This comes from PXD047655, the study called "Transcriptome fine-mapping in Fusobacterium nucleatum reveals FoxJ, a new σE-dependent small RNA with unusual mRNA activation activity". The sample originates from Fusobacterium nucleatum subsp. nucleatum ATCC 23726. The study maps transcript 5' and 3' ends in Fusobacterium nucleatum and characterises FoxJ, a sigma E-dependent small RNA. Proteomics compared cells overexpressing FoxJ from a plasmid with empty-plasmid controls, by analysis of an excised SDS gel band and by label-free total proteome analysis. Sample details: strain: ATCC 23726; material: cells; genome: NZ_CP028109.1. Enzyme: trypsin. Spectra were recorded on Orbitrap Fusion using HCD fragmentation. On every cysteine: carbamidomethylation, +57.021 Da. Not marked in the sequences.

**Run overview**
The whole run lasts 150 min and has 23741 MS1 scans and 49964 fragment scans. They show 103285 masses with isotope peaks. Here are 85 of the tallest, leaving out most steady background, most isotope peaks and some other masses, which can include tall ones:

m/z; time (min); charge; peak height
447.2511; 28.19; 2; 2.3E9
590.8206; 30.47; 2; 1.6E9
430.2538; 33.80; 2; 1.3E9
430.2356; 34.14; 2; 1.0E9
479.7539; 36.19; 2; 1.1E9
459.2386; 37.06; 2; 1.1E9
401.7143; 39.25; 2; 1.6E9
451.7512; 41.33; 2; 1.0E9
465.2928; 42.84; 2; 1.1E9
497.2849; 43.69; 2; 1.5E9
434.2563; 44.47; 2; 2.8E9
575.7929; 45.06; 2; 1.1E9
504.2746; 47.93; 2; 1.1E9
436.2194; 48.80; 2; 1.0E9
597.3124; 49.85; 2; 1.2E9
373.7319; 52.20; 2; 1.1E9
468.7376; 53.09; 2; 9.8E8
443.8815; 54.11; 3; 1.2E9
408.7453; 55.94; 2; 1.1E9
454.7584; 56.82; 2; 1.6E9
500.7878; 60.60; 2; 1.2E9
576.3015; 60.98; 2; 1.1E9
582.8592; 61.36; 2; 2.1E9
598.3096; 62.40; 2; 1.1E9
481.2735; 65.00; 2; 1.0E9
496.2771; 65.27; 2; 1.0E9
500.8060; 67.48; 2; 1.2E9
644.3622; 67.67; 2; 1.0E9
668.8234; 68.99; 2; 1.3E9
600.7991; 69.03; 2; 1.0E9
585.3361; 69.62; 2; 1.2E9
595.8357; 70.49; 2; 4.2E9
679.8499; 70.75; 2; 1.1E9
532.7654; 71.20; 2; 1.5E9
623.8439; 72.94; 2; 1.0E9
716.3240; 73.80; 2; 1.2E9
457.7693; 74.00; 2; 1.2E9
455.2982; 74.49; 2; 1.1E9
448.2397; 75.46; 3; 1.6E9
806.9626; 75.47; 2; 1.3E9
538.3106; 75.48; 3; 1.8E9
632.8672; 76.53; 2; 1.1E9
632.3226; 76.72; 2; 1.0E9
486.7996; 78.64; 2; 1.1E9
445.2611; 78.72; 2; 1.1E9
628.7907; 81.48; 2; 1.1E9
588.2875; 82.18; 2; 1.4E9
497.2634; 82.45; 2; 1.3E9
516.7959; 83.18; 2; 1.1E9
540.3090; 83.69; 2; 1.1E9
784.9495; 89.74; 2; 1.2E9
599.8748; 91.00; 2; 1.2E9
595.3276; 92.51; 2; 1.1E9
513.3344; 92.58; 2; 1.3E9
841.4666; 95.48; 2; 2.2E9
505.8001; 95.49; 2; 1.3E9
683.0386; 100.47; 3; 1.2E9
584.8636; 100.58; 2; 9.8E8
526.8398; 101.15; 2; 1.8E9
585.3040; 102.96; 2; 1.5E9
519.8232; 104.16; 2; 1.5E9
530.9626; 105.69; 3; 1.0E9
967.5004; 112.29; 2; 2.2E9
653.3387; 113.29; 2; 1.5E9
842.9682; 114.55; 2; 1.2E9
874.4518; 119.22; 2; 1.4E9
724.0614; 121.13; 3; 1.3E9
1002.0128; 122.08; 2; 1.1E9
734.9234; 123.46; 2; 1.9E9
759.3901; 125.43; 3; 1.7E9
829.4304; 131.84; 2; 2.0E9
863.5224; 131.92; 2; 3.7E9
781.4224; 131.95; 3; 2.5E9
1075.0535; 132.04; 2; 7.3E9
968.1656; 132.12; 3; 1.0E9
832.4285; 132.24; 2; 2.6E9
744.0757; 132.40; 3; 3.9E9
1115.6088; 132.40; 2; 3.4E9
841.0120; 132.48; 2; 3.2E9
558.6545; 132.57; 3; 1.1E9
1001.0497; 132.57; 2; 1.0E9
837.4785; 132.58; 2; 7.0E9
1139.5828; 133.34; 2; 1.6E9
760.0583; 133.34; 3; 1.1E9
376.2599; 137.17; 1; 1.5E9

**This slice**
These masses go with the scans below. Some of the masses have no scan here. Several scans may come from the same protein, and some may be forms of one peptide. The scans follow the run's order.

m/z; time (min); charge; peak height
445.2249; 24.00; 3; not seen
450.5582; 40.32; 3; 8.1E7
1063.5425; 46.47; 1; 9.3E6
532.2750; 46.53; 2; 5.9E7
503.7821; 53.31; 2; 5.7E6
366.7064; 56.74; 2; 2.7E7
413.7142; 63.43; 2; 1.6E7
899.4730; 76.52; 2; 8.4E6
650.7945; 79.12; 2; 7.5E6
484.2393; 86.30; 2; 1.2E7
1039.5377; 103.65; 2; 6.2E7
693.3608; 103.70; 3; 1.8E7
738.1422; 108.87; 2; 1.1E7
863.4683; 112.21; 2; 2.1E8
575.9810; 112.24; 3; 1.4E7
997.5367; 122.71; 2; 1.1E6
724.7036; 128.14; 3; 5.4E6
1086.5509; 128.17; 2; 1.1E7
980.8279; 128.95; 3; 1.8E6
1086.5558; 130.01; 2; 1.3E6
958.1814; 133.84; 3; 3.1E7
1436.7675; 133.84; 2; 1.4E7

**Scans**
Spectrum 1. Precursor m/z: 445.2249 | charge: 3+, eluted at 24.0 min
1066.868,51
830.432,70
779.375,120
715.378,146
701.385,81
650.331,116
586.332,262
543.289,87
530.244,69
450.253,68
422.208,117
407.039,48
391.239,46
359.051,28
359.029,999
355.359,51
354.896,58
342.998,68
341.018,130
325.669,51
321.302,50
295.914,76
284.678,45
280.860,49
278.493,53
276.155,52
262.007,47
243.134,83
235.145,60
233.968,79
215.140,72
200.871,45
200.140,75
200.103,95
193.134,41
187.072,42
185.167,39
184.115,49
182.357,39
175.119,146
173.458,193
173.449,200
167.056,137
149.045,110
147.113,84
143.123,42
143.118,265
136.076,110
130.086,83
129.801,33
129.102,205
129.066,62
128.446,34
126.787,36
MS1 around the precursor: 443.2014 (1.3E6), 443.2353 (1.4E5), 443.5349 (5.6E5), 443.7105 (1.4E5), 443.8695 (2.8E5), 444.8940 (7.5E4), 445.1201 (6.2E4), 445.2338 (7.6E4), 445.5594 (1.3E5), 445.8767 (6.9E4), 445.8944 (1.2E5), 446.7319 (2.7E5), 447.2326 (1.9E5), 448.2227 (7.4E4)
Peak labels: none
Putative IDs: not identified

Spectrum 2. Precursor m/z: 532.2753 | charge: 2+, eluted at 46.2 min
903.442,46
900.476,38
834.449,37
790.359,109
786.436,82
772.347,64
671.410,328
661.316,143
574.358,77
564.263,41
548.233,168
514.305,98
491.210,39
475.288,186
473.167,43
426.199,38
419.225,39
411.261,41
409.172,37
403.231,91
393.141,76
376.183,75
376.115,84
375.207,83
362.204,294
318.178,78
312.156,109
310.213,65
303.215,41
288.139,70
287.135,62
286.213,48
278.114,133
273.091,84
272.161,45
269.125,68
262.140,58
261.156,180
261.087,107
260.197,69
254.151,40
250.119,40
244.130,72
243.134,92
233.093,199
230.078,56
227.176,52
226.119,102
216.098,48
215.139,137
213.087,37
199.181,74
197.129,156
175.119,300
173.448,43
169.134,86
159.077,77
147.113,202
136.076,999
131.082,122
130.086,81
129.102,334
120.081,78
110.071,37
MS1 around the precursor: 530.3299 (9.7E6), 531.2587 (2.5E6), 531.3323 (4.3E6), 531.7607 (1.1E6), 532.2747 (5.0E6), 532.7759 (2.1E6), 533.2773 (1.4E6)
Peak labels:
y1 +K: 147.11
y2 +N: 261.16
y3 +T: 362.20
y4 +I: 475.29
y5 +V: 574.36
y6 +P: 671.41
y7 +D: 786.44
y8 +N: 900.48
b2 +YN: 278.11
b3 +D: 393.14
y1-H2O: 129.10
y1-NH3: 130.09
y2-NH3: 244.13
b2-NH3: 261.09
b3-NH3: 376.12
b4-NH3: 473.17
a2: 250.12
internal PV-CO: 169.13
internal PV: 197.13
internal DP: 213.09
internal IT: 215.14
internal TN: 216.10
internal ND: 230.08
internal PVI: 310.21
internal DPV: 312.16
internal PVIT: 411.26
internal NDPV: 426.20
Imm-Y: 136.08
Putative IDs:
1. YNDPVITNK | confident, 99%
Source protein: Glutamine--fructose-6-phosphate aminotransferase [isomerizing] (glmS, Q8RG65)
Another precursor seems to contribute: SAIELGDNDK [z=2] - b2 159.08, y2 262.14, b3 272.16, y3 376.18, y4 491.21, y5 548.23, y6 661.32, y7 790.36, y8 903.44

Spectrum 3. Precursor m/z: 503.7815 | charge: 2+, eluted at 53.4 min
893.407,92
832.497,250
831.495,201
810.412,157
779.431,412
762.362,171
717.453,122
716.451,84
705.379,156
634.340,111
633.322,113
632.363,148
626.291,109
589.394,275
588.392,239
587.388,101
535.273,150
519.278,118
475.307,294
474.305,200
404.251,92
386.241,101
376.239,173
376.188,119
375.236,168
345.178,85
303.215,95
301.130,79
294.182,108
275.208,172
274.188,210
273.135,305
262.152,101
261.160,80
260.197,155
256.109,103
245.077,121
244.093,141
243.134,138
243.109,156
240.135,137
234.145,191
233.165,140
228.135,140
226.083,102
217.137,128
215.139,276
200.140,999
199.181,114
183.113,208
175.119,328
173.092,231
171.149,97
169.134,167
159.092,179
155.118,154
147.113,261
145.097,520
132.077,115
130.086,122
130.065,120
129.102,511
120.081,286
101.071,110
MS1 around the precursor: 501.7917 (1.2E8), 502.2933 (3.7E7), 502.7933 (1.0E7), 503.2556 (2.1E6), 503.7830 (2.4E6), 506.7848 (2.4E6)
Peak labels:
y1 +K: 147.11
y2 +K: 275.21
y3 +E: 404.25
y4 +D: 519.28
y5 +L: 632.36
y6 +F: 779.43
b2 +NI: 228.14
y1-H2O: 129.10
y1-NH3: 130.09
y3-H2O: 386.24
a2: 200.14
internal FLD: 376.19
Imm-F: 120.08
Putative IDs:
1. NIFLDEKK | confident, 98%
Source protein: Radical SAM protein (HMPREF0397_1247, D5RDG2)

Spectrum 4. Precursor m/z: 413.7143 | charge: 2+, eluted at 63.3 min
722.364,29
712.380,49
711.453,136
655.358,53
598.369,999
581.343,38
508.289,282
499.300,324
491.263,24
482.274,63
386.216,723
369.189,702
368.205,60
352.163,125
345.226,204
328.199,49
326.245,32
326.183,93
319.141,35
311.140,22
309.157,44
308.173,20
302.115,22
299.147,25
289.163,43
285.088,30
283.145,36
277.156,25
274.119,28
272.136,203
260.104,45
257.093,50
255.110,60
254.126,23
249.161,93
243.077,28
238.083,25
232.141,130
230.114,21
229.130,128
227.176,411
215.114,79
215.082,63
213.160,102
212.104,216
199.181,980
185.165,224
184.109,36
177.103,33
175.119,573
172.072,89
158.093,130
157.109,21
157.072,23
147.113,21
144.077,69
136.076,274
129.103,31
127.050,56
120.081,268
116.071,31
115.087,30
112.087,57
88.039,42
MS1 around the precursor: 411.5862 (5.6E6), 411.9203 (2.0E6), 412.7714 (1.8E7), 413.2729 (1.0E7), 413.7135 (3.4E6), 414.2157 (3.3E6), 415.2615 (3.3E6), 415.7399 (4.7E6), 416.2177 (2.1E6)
Peak labels:
y1 +R: 175.12
y2 +G: 232.14
y3 +L: 345.23
y4 +Y: 508.29
y5 +F: 655.36
y6 +G: 712.38
b2 +NG: 172.07
b3 +F: 319.14
y1-H2O: 157.11
y1-NH3: 158.09
y2-NH3: 215.11
y3-NH3: 328.20
y4-NH3: 491.26
b3-NH3: 302.12
a2: 144.08
Imm-R-NH3: 112.09
Imm-F: 120.08
Imm-Y: 136.08
Putative IDs:
1. NGFYLGR | confident, 99%
Source protein: Glutamine--fructose-6-phosphate aminotransferase [isomerizing] (glmS, Q8RG65)
Another precursor seems to contribute: IIVIPNR [z=2] - b2 227.18, y2 289.16, b3 326.25, y3 386.22, y4 499.30, y5 598.37, y6 711.45

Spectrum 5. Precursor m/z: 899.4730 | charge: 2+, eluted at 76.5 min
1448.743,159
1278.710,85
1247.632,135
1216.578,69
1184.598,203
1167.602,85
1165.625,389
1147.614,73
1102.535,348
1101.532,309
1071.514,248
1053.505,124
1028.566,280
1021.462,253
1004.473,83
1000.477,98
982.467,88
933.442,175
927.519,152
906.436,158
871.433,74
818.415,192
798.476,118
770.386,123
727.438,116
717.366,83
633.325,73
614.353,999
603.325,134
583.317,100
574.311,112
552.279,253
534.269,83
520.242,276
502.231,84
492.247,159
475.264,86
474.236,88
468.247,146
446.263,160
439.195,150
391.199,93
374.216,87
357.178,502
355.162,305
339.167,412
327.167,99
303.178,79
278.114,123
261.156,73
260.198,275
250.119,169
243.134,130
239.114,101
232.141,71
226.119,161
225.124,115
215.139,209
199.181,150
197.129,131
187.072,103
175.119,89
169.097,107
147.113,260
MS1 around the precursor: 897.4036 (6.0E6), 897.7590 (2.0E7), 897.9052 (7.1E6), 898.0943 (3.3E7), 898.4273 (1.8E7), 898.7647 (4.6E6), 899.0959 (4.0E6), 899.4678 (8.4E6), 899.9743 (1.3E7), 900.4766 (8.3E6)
Peak labels:
y1 +K: 147.11
y2 +L: 260.20
y4 +GE: 446.26
y6 +PA: 614.35
y7 +L: 727.44
y8 +A: 798.48
y9 +E: 927.52
y10 +T: 1028.57
y11 +H: 1165.63
y11^2+: 583.32
y12 +I: 1278.71
b2 +EI: 243.13
b3 +N: 357.18
b4 +Y: 520.24
b5 +I: 633.33
b6 +H: 770.39
b7 +T: 871.43
b8 +E: 1000.48
b9 +A: 1071.51
b10 +L: 1184.60
y11-H2O: 1147.61
y11-H2O^2+: 574.31
b2-H2O: 225.12
b3-H2O: 339.17
b4-H2O: 502.23
b8-H2O: 982.47
b9-H2O: 1053.51
a2: 215.14
a4: 492.25
internal PA: 169.10
internal GE: 187.07
internal PAG: 226.12
internal HT: 239.11
internal NY-CO: 250.12
internal NY: 278.11
internal PAGE: 355.16
internal INY: 391.20
internal HTEA: 439.20
internal PAGEL: 468.25
Putative IDs:
1. EINYIHTEALPAGELK | confident, 99%
Source protein: Glutamine--fructose-6-phosphate aminotransferase [isomerizing] (glmS, Q8RG65)

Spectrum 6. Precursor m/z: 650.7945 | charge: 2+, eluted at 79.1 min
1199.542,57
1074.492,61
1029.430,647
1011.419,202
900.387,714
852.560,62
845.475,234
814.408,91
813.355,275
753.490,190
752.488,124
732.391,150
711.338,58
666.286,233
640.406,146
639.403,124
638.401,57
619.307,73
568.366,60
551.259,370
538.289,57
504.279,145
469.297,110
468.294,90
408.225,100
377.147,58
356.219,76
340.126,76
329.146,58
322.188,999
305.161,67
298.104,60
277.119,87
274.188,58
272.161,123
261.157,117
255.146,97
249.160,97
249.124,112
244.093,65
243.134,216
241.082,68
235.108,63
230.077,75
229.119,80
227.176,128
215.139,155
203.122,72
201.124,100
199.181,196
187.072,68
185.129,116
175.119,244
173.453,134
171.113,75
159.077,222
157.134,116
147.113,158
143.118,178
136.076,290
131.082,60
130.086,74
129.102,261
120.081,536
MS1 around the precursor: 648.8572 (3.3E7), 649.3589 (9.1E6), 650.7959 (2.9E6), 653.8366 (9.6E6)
Peak labels:
y1 +R: 175.12
y2 +F: 322.19
y4 +ND: 551.26
y5 +D: 666.29
y6 +F: 813.36
y7 +S: 900.39
y8 +E: 1029.43
y10 +GI: 1199.54
b2 +TG: 159.08
b3 +I: 272.16
y2-NH3: 305.16
y8-H2O: 1011.42
a2: 131.08
internal GI-CO: 143.12
internal GI: 171.11
internal IE-CO: 215.14
internal DN: 230.08
internal SF: 235.11
internal IE: 243.13
internal FDN: 377.15
Imm-F: 120.08
Putative IDs:
1. TGIESFDNDFR | confident, 99%
Source protein: Radical SAM protein (HMPREF0397_1247, D5RDG2)
Another precursor seems to contribute: ENNVIIDISER [z=2] - b2 244.09, y4 504.28, y5 619.31, y6 732.39, y7 845.48

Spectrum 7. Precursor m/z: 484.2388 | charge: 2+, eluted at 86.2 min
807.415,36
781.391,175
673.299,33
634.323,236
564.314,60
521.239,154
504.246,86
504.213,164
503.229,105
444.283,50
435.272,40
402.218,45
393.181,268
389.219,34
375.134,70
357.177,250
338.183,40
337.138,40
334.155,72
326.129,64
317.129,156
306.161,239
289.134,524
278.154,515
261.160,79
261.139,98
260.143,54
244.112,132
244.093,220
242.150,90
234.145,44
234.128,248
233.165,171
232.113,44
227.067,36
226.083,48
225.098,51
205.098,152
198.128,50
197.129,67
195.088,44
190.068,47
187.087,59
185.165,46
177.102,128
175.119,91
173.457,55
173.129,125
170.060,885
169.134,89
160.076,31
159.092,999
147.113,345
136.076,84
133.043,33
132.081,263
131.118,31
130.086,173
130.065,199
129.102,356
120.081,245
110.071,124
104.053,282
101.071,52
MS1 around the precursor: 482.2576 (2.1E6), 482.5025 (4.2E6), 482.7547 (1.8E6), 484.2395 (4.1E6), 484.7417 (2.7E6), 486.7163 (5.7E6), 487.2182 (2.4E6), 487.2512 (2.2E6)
Peak labels:
y1 +K: 147.11
y2 +M: 278.15
y3 +D: 393.18
y4 +Q: 521.24
y5 +I: 634.32
y6 +F: 781.39
b2 +WF: 334.16
y1-H2O: 129.10
y1-NH3: 130.09
y2-H2O: 260.14
y4-H2O: 503.23
y4-NH3: 504.21
b5-NH3: 673.30
a2: 306.16
internal FI-CO: 233.17
internal IQ: 242.15
internal QD: 244.09
internal FI: 261.16
internal IQD: 357.18
internal QDM: 375.13
internal FIQ: 389.22
internal FIQD: 504.25
Imm-Q: 101.07
Imm-M: 104.05
Imm-F: 120.08
Imm-W: 159.09
Putative IDs:
1. WFIQDMK | confident, 99%
Source protein: Radical SAM protein (HMPREF0397_1247, D5RDG2)

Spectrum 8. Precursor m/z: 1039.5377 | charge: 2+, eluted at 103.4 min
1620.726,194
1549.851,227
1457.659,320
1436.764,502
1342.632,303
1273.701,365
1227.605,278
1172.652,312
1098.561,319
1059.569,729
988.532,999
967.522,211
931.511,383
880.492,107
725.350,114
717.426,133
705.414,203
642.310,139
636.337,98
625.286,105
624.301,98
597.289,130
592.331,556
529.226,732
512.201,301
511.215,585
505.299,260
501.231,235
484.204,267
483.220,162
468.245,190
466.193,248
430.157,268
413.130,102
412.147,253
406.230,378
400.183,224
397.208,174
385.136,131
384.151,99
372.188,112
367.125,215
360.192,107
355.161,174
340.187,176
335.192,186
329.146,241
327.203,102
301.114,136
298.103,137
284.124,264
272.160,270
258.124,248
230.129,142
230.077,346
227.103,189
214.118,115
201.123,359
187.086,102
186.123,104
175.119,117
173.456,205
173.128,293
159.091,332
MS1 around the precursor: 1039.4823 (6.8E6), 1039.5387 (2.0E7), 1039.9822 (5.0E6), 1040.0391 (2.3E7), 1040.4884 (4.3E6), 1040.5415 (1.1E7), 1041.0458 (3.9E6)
Peak labels:
y3 +STK: 335.19
y4 +A: 406.23
y5 +V: 505.30
y6 +S: 592.33
y7 +I: 705.41
y9 +PE: 931.51
y10 +G: 988.53
y11 +A: 1059.57
y12 +L: 1172.65
y13 +T: 1273.70
y14 +Y: 1436.76
y15 +I: 1549.85
b4: 430.16
b5 +V: 529.23
b6 +I: 642.31
b3-H2O: 298.10
b4-H2O: 412.15
b4-NH3: 413.13
b5-H2O: 511.22
b5-NH3: 512.20
b6-H2O: 624.30
b6-NH3: 625.29
a5: 501.23
internal IS-CO: 173.13
internal NV-CO: 186.12
internal IS: 201.12
internal NV: 214.12
internal PE: 227.10
internal DN: 230.08
internal GPE: 284.12
internal ADN: 301.11
internal NVI: 327.20
internal DNV: 329.15
internal PEI: 340.19
internal AGPE: 355.16
internal GPEI: 397.21
internal ADNV: 400.18
Putative IDs:
1. EADNVIYTLAGPEISVASTK | confident, 99%
Source protein: Glutamine--fructose-6-phosphate aminotransferase [isomerizing] (glmS, Q8RG65)

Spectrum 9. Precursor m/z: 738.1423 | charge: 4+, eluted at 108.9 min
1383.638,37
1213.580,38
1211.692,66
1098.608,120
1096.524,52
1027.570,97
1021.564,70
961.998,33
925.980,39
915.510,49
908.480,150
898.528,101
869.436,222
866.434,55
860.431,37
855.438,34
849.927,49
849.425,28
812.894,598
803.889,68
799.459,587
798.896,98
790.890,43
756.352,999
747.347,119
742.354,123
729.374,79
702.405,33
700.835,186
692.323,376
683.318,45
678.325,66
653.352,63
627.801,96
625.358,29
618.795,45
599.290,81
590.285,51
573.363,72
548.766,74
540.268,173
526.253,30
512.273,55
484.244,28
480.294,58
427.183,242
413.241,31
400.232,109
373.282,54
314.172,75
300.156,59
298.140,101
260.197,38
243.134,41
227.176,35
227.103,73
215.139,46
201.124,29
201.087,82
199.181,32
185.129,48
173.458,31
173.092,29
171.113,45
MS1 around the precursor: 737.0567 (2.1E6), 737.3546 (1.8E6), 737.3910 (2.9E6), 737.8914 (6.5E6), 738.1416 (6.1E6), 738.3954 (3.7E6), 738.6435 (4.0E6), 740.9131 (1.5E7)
Peak labels: none
Putative IDs: not identified
Some peaks fit a peptide that may have been co-isolated: GRVLGMDHTETGEQLLLAEVPEAEILK [z=4] - y2 260.20, y3 373.28, y5 573.36, y6 702.41, b7 729.37, y7 799.46, b8 866.43, y8 898.53, y9 1027.57, b10 1096.52, y10 1098.61, y11 1211.69, b13 1383.64

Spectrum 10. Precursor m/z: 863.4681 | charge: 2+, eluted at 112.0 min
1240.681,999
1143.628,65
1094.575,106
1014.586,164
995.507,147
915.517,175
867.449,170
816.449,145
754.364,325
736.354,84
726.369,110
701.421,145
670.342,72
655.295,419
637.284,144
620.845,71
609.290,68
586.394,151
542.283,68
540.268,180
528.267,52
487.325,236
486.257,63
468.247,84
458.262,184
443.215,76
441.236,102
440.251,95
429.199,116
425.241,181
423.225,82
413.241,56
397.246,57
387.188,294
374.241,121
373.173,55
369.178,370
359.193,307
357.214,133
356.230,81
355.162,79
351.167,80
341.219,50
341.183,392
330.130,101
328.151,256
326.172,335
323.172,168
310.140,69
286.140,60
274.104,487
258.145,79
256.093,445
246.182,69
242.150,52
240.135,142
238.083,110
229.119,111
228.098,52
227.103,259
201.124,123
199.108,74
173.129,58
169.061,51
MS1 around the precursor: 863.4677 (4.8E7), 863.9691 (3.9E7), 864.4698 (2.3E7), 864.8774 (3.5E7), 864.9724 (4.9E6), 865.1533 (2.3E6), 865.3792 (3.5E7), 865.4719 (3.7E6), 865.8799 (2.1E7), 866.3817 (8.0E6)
Peak labels:
y2 +VK: 246.18
y3 +Q: 374.24
y4 +I: 487.33
y5 +V: 586.39
y6 +D: 701.42
y7 +D: 816.45
y8 +V: 915.52
y8^2+: 458.26
y9 +V: 1014.59
y10 +E: 1143.63
y11 +P: 1240.68
y11^2+: 620.85
b3 +EGS: 274.10
b4 +L: 387.19
b5 +V: 486.26
y3-H2O: 356.23
y3-NH3: 357.21
b2-H2O: 169.06
b3-H2O: 256.09
b4-H2O: 369.18
b5-H2O: 468.25
a4: 359.19
internal SL-CO: 173.13
internal PE-CO: 199.11
internal SL: 201.12
internal PE: 227.10
internal EV: 229.12
internal GSL-H2O: 240.14
internal IQ: 242.15
internal GSL: 258.15
internal VPE: 326.17
internal VDD: 330.13
internal VIQ: 341.22
internal SLVP: 397.25
internal VPEV: 425.24
internal VVDD: 429.20
internal EVVD: 443.22
internal PEVVD: 540.27
internal PEVVDD: 655.30
Putative IDs:
1. EGSLVPEVVDDVIQVK | confident, 99%
Source protein: Glutamine--fructose-6-phosphate aminotransferase [isomerizing] (glmS, Q8RG65)

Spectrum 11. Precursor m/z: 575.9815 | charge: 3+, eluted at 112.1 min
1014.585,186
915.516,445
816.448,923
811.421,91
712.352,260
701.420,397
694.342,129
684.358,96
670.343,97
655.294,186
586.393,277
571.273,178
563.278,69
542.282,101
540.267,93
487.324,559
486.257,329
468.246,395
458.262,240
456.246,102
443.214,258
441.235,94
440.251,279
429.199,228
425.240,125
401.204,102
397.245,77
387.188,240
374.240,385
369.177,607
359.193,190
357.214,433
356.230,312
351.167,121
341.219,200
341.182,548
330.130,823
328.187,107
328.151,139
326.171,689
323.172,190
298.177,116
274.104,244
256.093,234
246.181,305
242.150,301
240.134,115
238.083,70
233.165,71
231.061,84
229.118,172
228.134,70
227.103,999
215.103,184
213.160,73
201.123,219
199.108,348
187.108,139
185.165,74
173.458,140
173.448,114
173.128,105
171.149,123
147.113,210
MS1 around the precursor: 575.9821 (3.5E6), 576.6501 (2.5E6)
The same neutral mass as scan 10, at another charge and at about the same time. The peaks in common include scan 10's y3, y4, y5, y6, y7, y8, y8^2+ and y9.
Peak labels:
y1 +K: 147.11
y2 +V: 246.18
y3 +Q: 374.24
y4 +I: 487.32
y5 +V: 586.39
y6 +D: 701.42
y7 +D: 816.45
y8 +V: 915.52
y8^2+: 458.26
y9 +V: 1014.59
b3 +EGS: 274.10
b4 +L: 387.19
b5 +V: 486.26
b7 +PE: 712.35
b8 +V: 811.42
y3-H2O: 356.23
y3-NH3: 357.21
b3-H2O: 256.09
b4-H2O: 369.18
b5-H2O: 468.25
b7-H2O: 694.34
a4: 359.19
a7: 684.36
internal SL-CO: 173.13
internal LV-CO: 185.17
internal VD-CO: 187.11
internal PE-CO: 199.11
internal SL: 201.12
internal LV: 213.16
internal VD: 215.10
internal PE: 227.10
internal QV: 228.13
internal EV: 229.12
internal DD: 231.06
internal IQ: 242.15
internal VPE: 326.17
internal EVV: 328.19
internal VDD: 330.13
internal VIQ: 341.22
internal SLVP: 397.25
internal VPEV: 425.24
internal VVDD: 429.20
internal EVVD: 443.21
internal DVIQ: 456.25
internal PEVVD: 540.27
internal PEVVDD: 655.29
Putative IDs:
1. EGSLVPEVVDDVIQVK | confident, 99%
Source protein: Glutamine--fructose-6-phosphate aminotransferase [isomerizing] (glmS, Q8RG65)

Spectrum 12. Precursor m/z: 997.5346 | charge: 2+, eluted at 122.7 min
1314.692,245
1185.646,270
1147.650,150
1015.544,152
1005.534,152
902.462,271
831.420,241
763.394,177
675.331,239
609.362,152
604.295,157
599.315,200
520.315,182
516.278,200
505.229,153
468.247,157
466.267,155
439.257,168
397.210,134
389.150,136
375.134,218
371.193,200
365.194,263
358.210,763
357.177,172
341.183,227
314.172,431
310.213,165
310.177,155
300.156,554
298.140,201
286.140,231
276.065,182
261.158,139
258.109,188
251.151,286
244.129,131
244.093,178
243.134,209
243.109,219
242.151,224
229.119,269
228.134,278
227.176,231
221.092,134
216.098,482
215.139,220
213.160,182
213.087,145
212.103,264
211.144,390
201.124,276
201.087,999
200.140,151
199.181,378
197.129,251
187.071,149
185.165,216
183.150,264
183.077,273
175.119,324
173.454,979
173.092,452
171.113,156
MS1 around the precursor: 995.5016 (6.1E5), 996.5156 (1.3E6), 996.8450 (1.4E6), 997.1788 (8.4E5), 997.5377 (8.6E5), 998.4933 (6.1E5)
Peak labels: none
Putative IDs: unknown
Some peaks fit a peptide that may have been co-isolated: IADAPLVEGLIAGVAVNDEK [z=2] - b3 300.16, b4 371.19, b5 468.25, y4 505.23, y5 604.30, y6 675.33, y8 831.42, y9 902.46, y10 1015.54, y12 1185.65, y13 1314.69

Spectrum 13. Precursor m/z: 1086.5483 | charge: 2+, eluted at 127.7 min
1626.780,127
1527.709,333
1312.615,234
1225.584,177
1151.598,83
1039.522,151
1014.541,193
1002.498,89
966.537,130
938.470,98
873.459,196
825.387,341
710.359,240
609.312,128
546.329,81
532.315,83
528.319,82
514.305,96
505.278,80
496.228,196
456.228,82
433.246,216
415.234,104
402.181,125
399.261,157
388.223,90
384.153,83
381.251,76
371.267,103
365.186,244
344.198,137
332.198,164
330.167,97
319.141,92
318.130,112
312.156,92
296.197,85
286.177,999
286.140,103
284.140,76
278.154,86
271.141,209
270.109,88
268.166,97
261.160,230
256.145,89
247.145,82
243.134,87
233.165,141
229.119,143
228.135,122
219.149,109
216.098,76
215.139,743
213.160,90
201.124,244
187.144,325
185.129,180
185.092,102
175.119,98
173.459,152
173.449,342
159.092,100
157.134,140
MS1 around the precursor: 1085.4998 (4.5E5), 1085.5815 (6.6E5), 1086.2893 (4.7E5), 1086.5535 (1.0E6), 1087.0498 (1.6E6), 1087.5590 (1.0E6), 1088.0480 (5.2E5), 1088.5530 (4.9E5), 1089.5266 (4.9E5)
Peak labels:
y2 +MK: 278.15
y3 +S: 365.19
y4 +M: 496.23
y5 +L: 609.31
y6 +T: 710.36
y7 +D: 825.39
y8 +I: 938.47
y9 +T: 1039.52
y11 +GE: 1225.58
y12 +S: 1312.62
y14 +SQ: 1527.71
y15 +V: 1626.78
b2 +TL: 215.14
b3 +A: 286.18
b4 +I: 399.26
b5 +F: 546.33
b3-H2O: 268.17
b4-H2O: 381.25
b5-H2O: 528.32
a2: 187.14
a4: 371.27
internal LA-CO: 157.13
internal LA: 185.13
internal ID-CO: 201.12
internal SQ: 216.10
internal FV-CO: 219.15
internal ID: 229.12
internal IF-CO: 233.17
internal FV: 247.15
internal IF: 261.16
internal TID-H2O: 312.16
internal TID: 330.17
internal AIF: 332.20
Putative IDs:
1. TLAIFVSQSGETIDTLMSMK | confident, 99%
Source protein: Glutamine--fructose-6-phosphate aminotransferase [isomerizing] (glmS, Q8RG65)

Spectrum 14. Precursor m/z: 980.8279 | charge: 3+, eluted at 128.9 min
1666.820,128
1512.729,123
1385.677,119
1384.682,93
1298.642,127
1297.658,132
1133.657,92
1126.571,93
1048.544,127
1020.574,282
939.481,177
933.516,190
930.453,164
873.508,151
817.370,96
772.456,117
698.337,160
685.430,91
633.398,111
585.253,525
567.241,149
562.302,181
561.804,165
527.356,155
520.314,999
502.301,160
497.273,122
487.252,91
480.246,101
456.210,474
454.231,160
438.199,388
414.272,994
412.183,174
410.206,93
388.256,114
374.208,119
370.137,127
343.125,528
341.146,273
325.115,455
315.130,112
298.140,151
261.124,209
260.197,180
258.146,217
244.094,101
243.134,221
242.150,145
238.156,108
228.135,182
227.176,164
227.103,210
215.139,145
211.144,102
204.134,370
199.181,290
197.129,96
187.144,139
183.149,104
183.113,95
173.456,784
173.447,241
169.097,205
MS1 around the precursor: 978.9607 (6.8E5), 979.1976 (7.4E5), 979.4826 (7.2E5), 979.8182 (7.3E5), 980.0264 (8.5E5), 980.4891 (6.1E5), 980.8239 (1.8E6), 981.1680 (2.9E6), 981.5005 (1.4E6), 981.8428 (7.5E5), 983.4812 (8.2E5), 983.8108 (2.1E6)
Peak labels: none
Putative IDs: no peptide assigned

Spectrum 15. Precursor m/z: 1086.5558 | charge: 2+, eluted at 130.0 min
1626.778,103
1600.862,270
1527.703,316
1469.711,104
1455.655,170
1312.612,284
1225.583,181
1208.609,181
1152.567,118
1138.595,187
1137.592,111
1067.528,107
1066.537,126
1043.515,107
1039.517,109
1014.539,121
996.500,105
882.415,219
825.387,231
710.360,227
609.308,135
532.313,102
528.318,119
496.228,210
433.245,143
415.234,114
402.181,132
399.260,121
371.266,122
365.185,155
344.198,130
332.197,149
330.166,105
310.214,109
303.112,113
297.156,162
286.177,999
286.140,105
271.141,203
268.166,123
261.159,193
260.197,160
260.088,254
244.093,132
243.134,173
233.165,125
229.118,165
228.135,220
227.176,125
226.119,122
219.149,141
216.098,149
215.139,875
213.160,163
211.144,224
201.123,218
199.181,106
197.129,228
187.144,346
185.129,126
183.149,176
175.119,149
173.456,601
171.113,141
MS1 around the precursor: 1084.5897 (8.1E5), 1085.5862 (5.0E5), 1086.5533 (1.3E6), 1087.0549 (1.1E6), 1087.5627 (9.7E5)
The same precursor as scan 13, but 2 min later. The peaks in common include that scan's y5, y6, y7, y9, y11, y12, y14 and y15.
Peak labels:
y3 +SMK: 365.19
y4 +M: 496.23
y5 +L: 609.31
y6 +T: 710.36
y7 +D: 825.39
y9 +TI: 1039.52
y11 +GE: 1225.58
y12 +S: 1312.61
y14 +SQ: 1527.70
y15 +V: 1626.78
b2 +TL: 215.14
b3 +A: 286.18
b4 +I: 399.26
b2-H2O: 197.13
b3-H2O: 268.17
b5-H2O: 528.32
a2: 187.14
a4: 371.27
internal TID: 330.17
internal AIF: 332.20
Putative IDs:
1. TLAIFVSQSGETIDTLMSMK | confident, 99%
Source protein: Glutamine--fructose-6-phosphate aminotransferase [isomerizing] (glmS, Q8RG65)

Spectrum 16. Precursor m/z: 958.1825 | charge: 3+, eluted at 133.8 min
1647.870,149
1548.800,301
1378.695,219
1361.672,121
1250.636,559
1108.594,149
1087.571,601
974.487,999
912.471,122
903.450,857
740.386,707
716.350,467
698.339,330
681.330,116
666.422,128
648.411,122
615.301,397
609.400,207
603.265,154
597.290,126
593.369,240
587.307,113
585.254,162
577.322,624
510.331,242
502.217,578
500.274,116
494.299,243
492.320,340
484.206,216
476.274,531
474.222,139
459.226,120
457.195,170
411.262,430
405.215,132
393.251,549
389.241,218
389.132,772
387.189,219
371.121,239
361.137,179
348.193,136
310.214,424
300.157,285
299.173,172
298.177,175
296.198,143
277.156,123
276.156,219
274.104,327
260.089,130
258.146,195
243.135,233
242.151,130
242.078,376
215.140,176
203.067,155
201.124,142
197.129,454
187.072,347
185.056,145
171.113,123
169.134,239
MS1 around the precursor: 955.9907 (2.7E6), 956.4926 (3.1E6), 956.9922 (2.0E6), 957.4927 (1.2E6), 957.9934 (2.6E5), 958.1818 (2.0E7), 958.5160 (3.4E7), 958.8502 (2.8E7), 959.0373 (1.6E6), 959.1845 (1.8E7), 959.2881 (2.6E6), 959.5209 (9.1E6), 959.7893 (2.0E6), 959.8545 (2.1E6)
Peak labels:
y2 +EK: 276.16
y3 +L: 389.24
y4 +S: 476.27
y5 +T: 577.32
y6 +Y: 740.39
y7 +Y: 903.45
y8 +A: 974.49
y9 +L: 1087.57
y10 +Y: 1250.64
y11 +Q: 1378.70
y13 +GL: 1548.80
y14 +V: 1647.87
b2 +DS: 203.07
b3 +G: 260.09
b4 +E: 389.13
b5 +L: 502.22
b6 +L: 615.30
b7 +T: 716.35
b9 +PV: 912.47
y2-H2O: 258.15
y11-NH3: 1361.67
b2-H2O: 185.06
b3-H2O: 242.08
b4-H2O: 371.12
b5-H2O: 484.21
b6-H2O: 597.29
b7-H2O: 698.34
b11-H2O: 1108.59
a4: 361.14
a5: 474.22
a6: 587.31
internal PV-CO: 169.13
internal GL: 171.11
internal GE: 187.07
internal PV: 197.13
internal TV: 201.12
internal LT: 215.14
internal LQ: 242.15
internal EL: 243.14
internal SGE: 274.10
internal YL: 277.16
internal TPV: 298.18
internal GLQ: 299.17
internal GEL: 300.16
internal PVL: 310.21
internal YLA: 348.19
internal SGEL: 387.19
internal LQY: 405.22
internal LTPV: 411.26
internal PVLTV: 510.33
internal PVLTVV: 609.40
Putative IDs:
1. DSGELLTPVLTVVGLQYLAYYTSLEK | confident, 99%
Source protein: Glutamine--fructose-6-phosphate aminotransferase [isomerizing] (glmS, Q8RG65)

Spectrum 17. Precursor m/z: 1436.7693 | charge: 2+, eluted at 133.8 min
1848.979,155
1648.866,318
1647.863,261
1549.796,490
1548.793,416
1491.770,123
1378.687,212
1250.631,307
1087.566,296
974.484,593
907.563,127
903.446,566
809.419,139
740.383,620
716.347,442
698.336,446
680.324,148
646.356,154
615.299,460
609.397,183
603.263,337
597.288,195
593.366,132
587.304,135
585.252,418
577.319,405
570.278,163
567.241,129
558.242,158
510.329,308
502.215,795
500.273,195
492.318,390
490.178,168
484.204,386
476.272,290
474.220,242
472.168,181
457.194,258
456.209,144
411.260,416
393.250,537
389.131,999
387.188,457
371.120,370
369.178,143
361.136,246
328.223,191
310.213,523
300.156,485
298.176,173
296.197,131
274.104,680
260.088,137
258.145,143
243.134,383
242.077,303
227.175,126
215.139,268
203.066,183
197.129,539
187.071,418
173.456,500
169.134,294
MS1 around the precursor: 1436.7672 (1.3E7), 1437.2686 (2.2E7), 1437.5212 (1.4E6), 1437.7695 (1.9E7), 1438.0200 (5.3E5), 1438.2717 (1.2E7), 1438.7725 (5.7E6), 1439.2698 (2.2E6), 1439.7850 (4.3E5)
The same neutral mass as scan 16, in a different charge state and at about the same time. Shared peaks include scan 16's y6, y7, y8, y9, y10, y11, y13 and y14.
Peak labels:
y4: 476.27
y5 +T: 577.32
y6 +Y: 740.38
y7 +Y: 903.45
y8 +A: 974.48
y9 +L: 1087.57
y10 +Y: 1250.63
y11 +Q: 1378.69
y12 +L: 1491.77
y13 +G: 1548.79
y14 +V: 1647.86
b2 +DS: 203.07
b3 +G: 260.09
b4 +E: 389.13
b5 +L: 502.22
b6 +L: 615.30
b7 +T: 716.35
y2-H2O: 258.15
b3-H2O: 242.08
b4-H2O: 371.12
b5-H2O: 484.20
b6-H2O: 597.29
b7-H2O: 698.34
a4: 361.14
a5: 474.22
a6: 587.30
internal PV-CO: 169.13
internal GE: 187.07
internal PV: 197.13
internal LT: 215.14
internal LL: 227.18
internal EL: 243.13
internal SGE: 274.10
internal TPV: 298.18
internal GEL: 300.16
internal PVL: 310.21
internal LLT: 328.22
internal SGEL: 387.19
internal LTPV: 411.26
internal PVLTV: 510.33
internal PVLTVV: 609.40
y13 M+1: 1549.80
y14 M+1: 1648.87
Putative IDs:
1. DSGELLTPVLTVVGLQYLAYYTSLEK | confident, 99%
Source protein: Glutamine--fructose-6-phosphate aminotransferase [isomerizing] (glmS, Q8RG65)

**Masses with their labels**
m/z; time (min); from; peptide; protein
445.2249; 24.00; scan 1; not assigned; -
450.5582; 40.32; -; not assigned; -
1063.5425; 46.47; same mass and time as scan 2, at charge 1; YNDPVITNK; glmS
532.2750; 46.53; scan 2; YNDPVITNK; glmS
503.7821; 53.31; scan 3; NIFLDEKK; Radical SAM protein (D5RDG2)
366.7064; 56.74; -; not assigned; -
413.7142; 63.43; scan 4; NGFYLGR; glmS
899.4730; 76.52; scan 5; EINYIHTEALPAGELK; glmS
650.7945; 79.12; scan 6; TGIESFDNDFR; Radical SAM protein (D5RDG2)
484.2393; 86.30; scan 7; WFIQDMK; Radical SAM protein (D5RDG2)
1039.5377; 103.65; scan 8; EADNVIYTLAGPEISVASTK; glmS
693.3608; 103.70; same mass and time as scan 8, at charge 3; EADNVIYTLAGPEISVASTK; glmS
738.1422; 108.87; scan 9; not assigned; -
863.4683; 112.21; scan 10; EGSLVPEVVDDVIQVK; glmS
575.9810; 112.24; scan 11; EGSLVPEVVDDVIQVK; glmS
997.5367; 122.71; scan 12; not assigned; -
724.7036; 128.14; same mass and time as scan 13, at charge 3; TLAIFVSQSGETIDTLMSMK; glmS
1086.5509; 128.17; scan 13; TLAIFVSQSGETIDTLMSMK; glmS
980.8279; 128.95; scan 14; not assigned; -
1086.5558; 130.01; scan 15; TLAIFVSQSGETIDTLMSMK; glmS
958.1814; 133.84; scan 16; DSGELLTPVLTVVGLQYLAYYTSLEK; glmS
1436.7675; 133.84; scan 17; DSGELLTPVLTVVGLQYLAYYTSLEK; glmS

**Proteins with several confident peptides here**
- Scans 2, 4, 5, 8, 10, 11, 13, 15, 16 and 17: 7 peptides of Glutamine--fructose-6-phosphate aminotransferase [isomerizing] (glmS, Q8RG65). These scans cover residues 332-360, 383-402, 466-472, 488-503 and 549-590 of its 607 residues.
- Scans 3, 6 and 7: 3 peptides of Radical SAM protein (HMPREF0397_1247, D5RDG2). These scans cover residues 125-135, 142-149 and 209-215 of its 237 residues.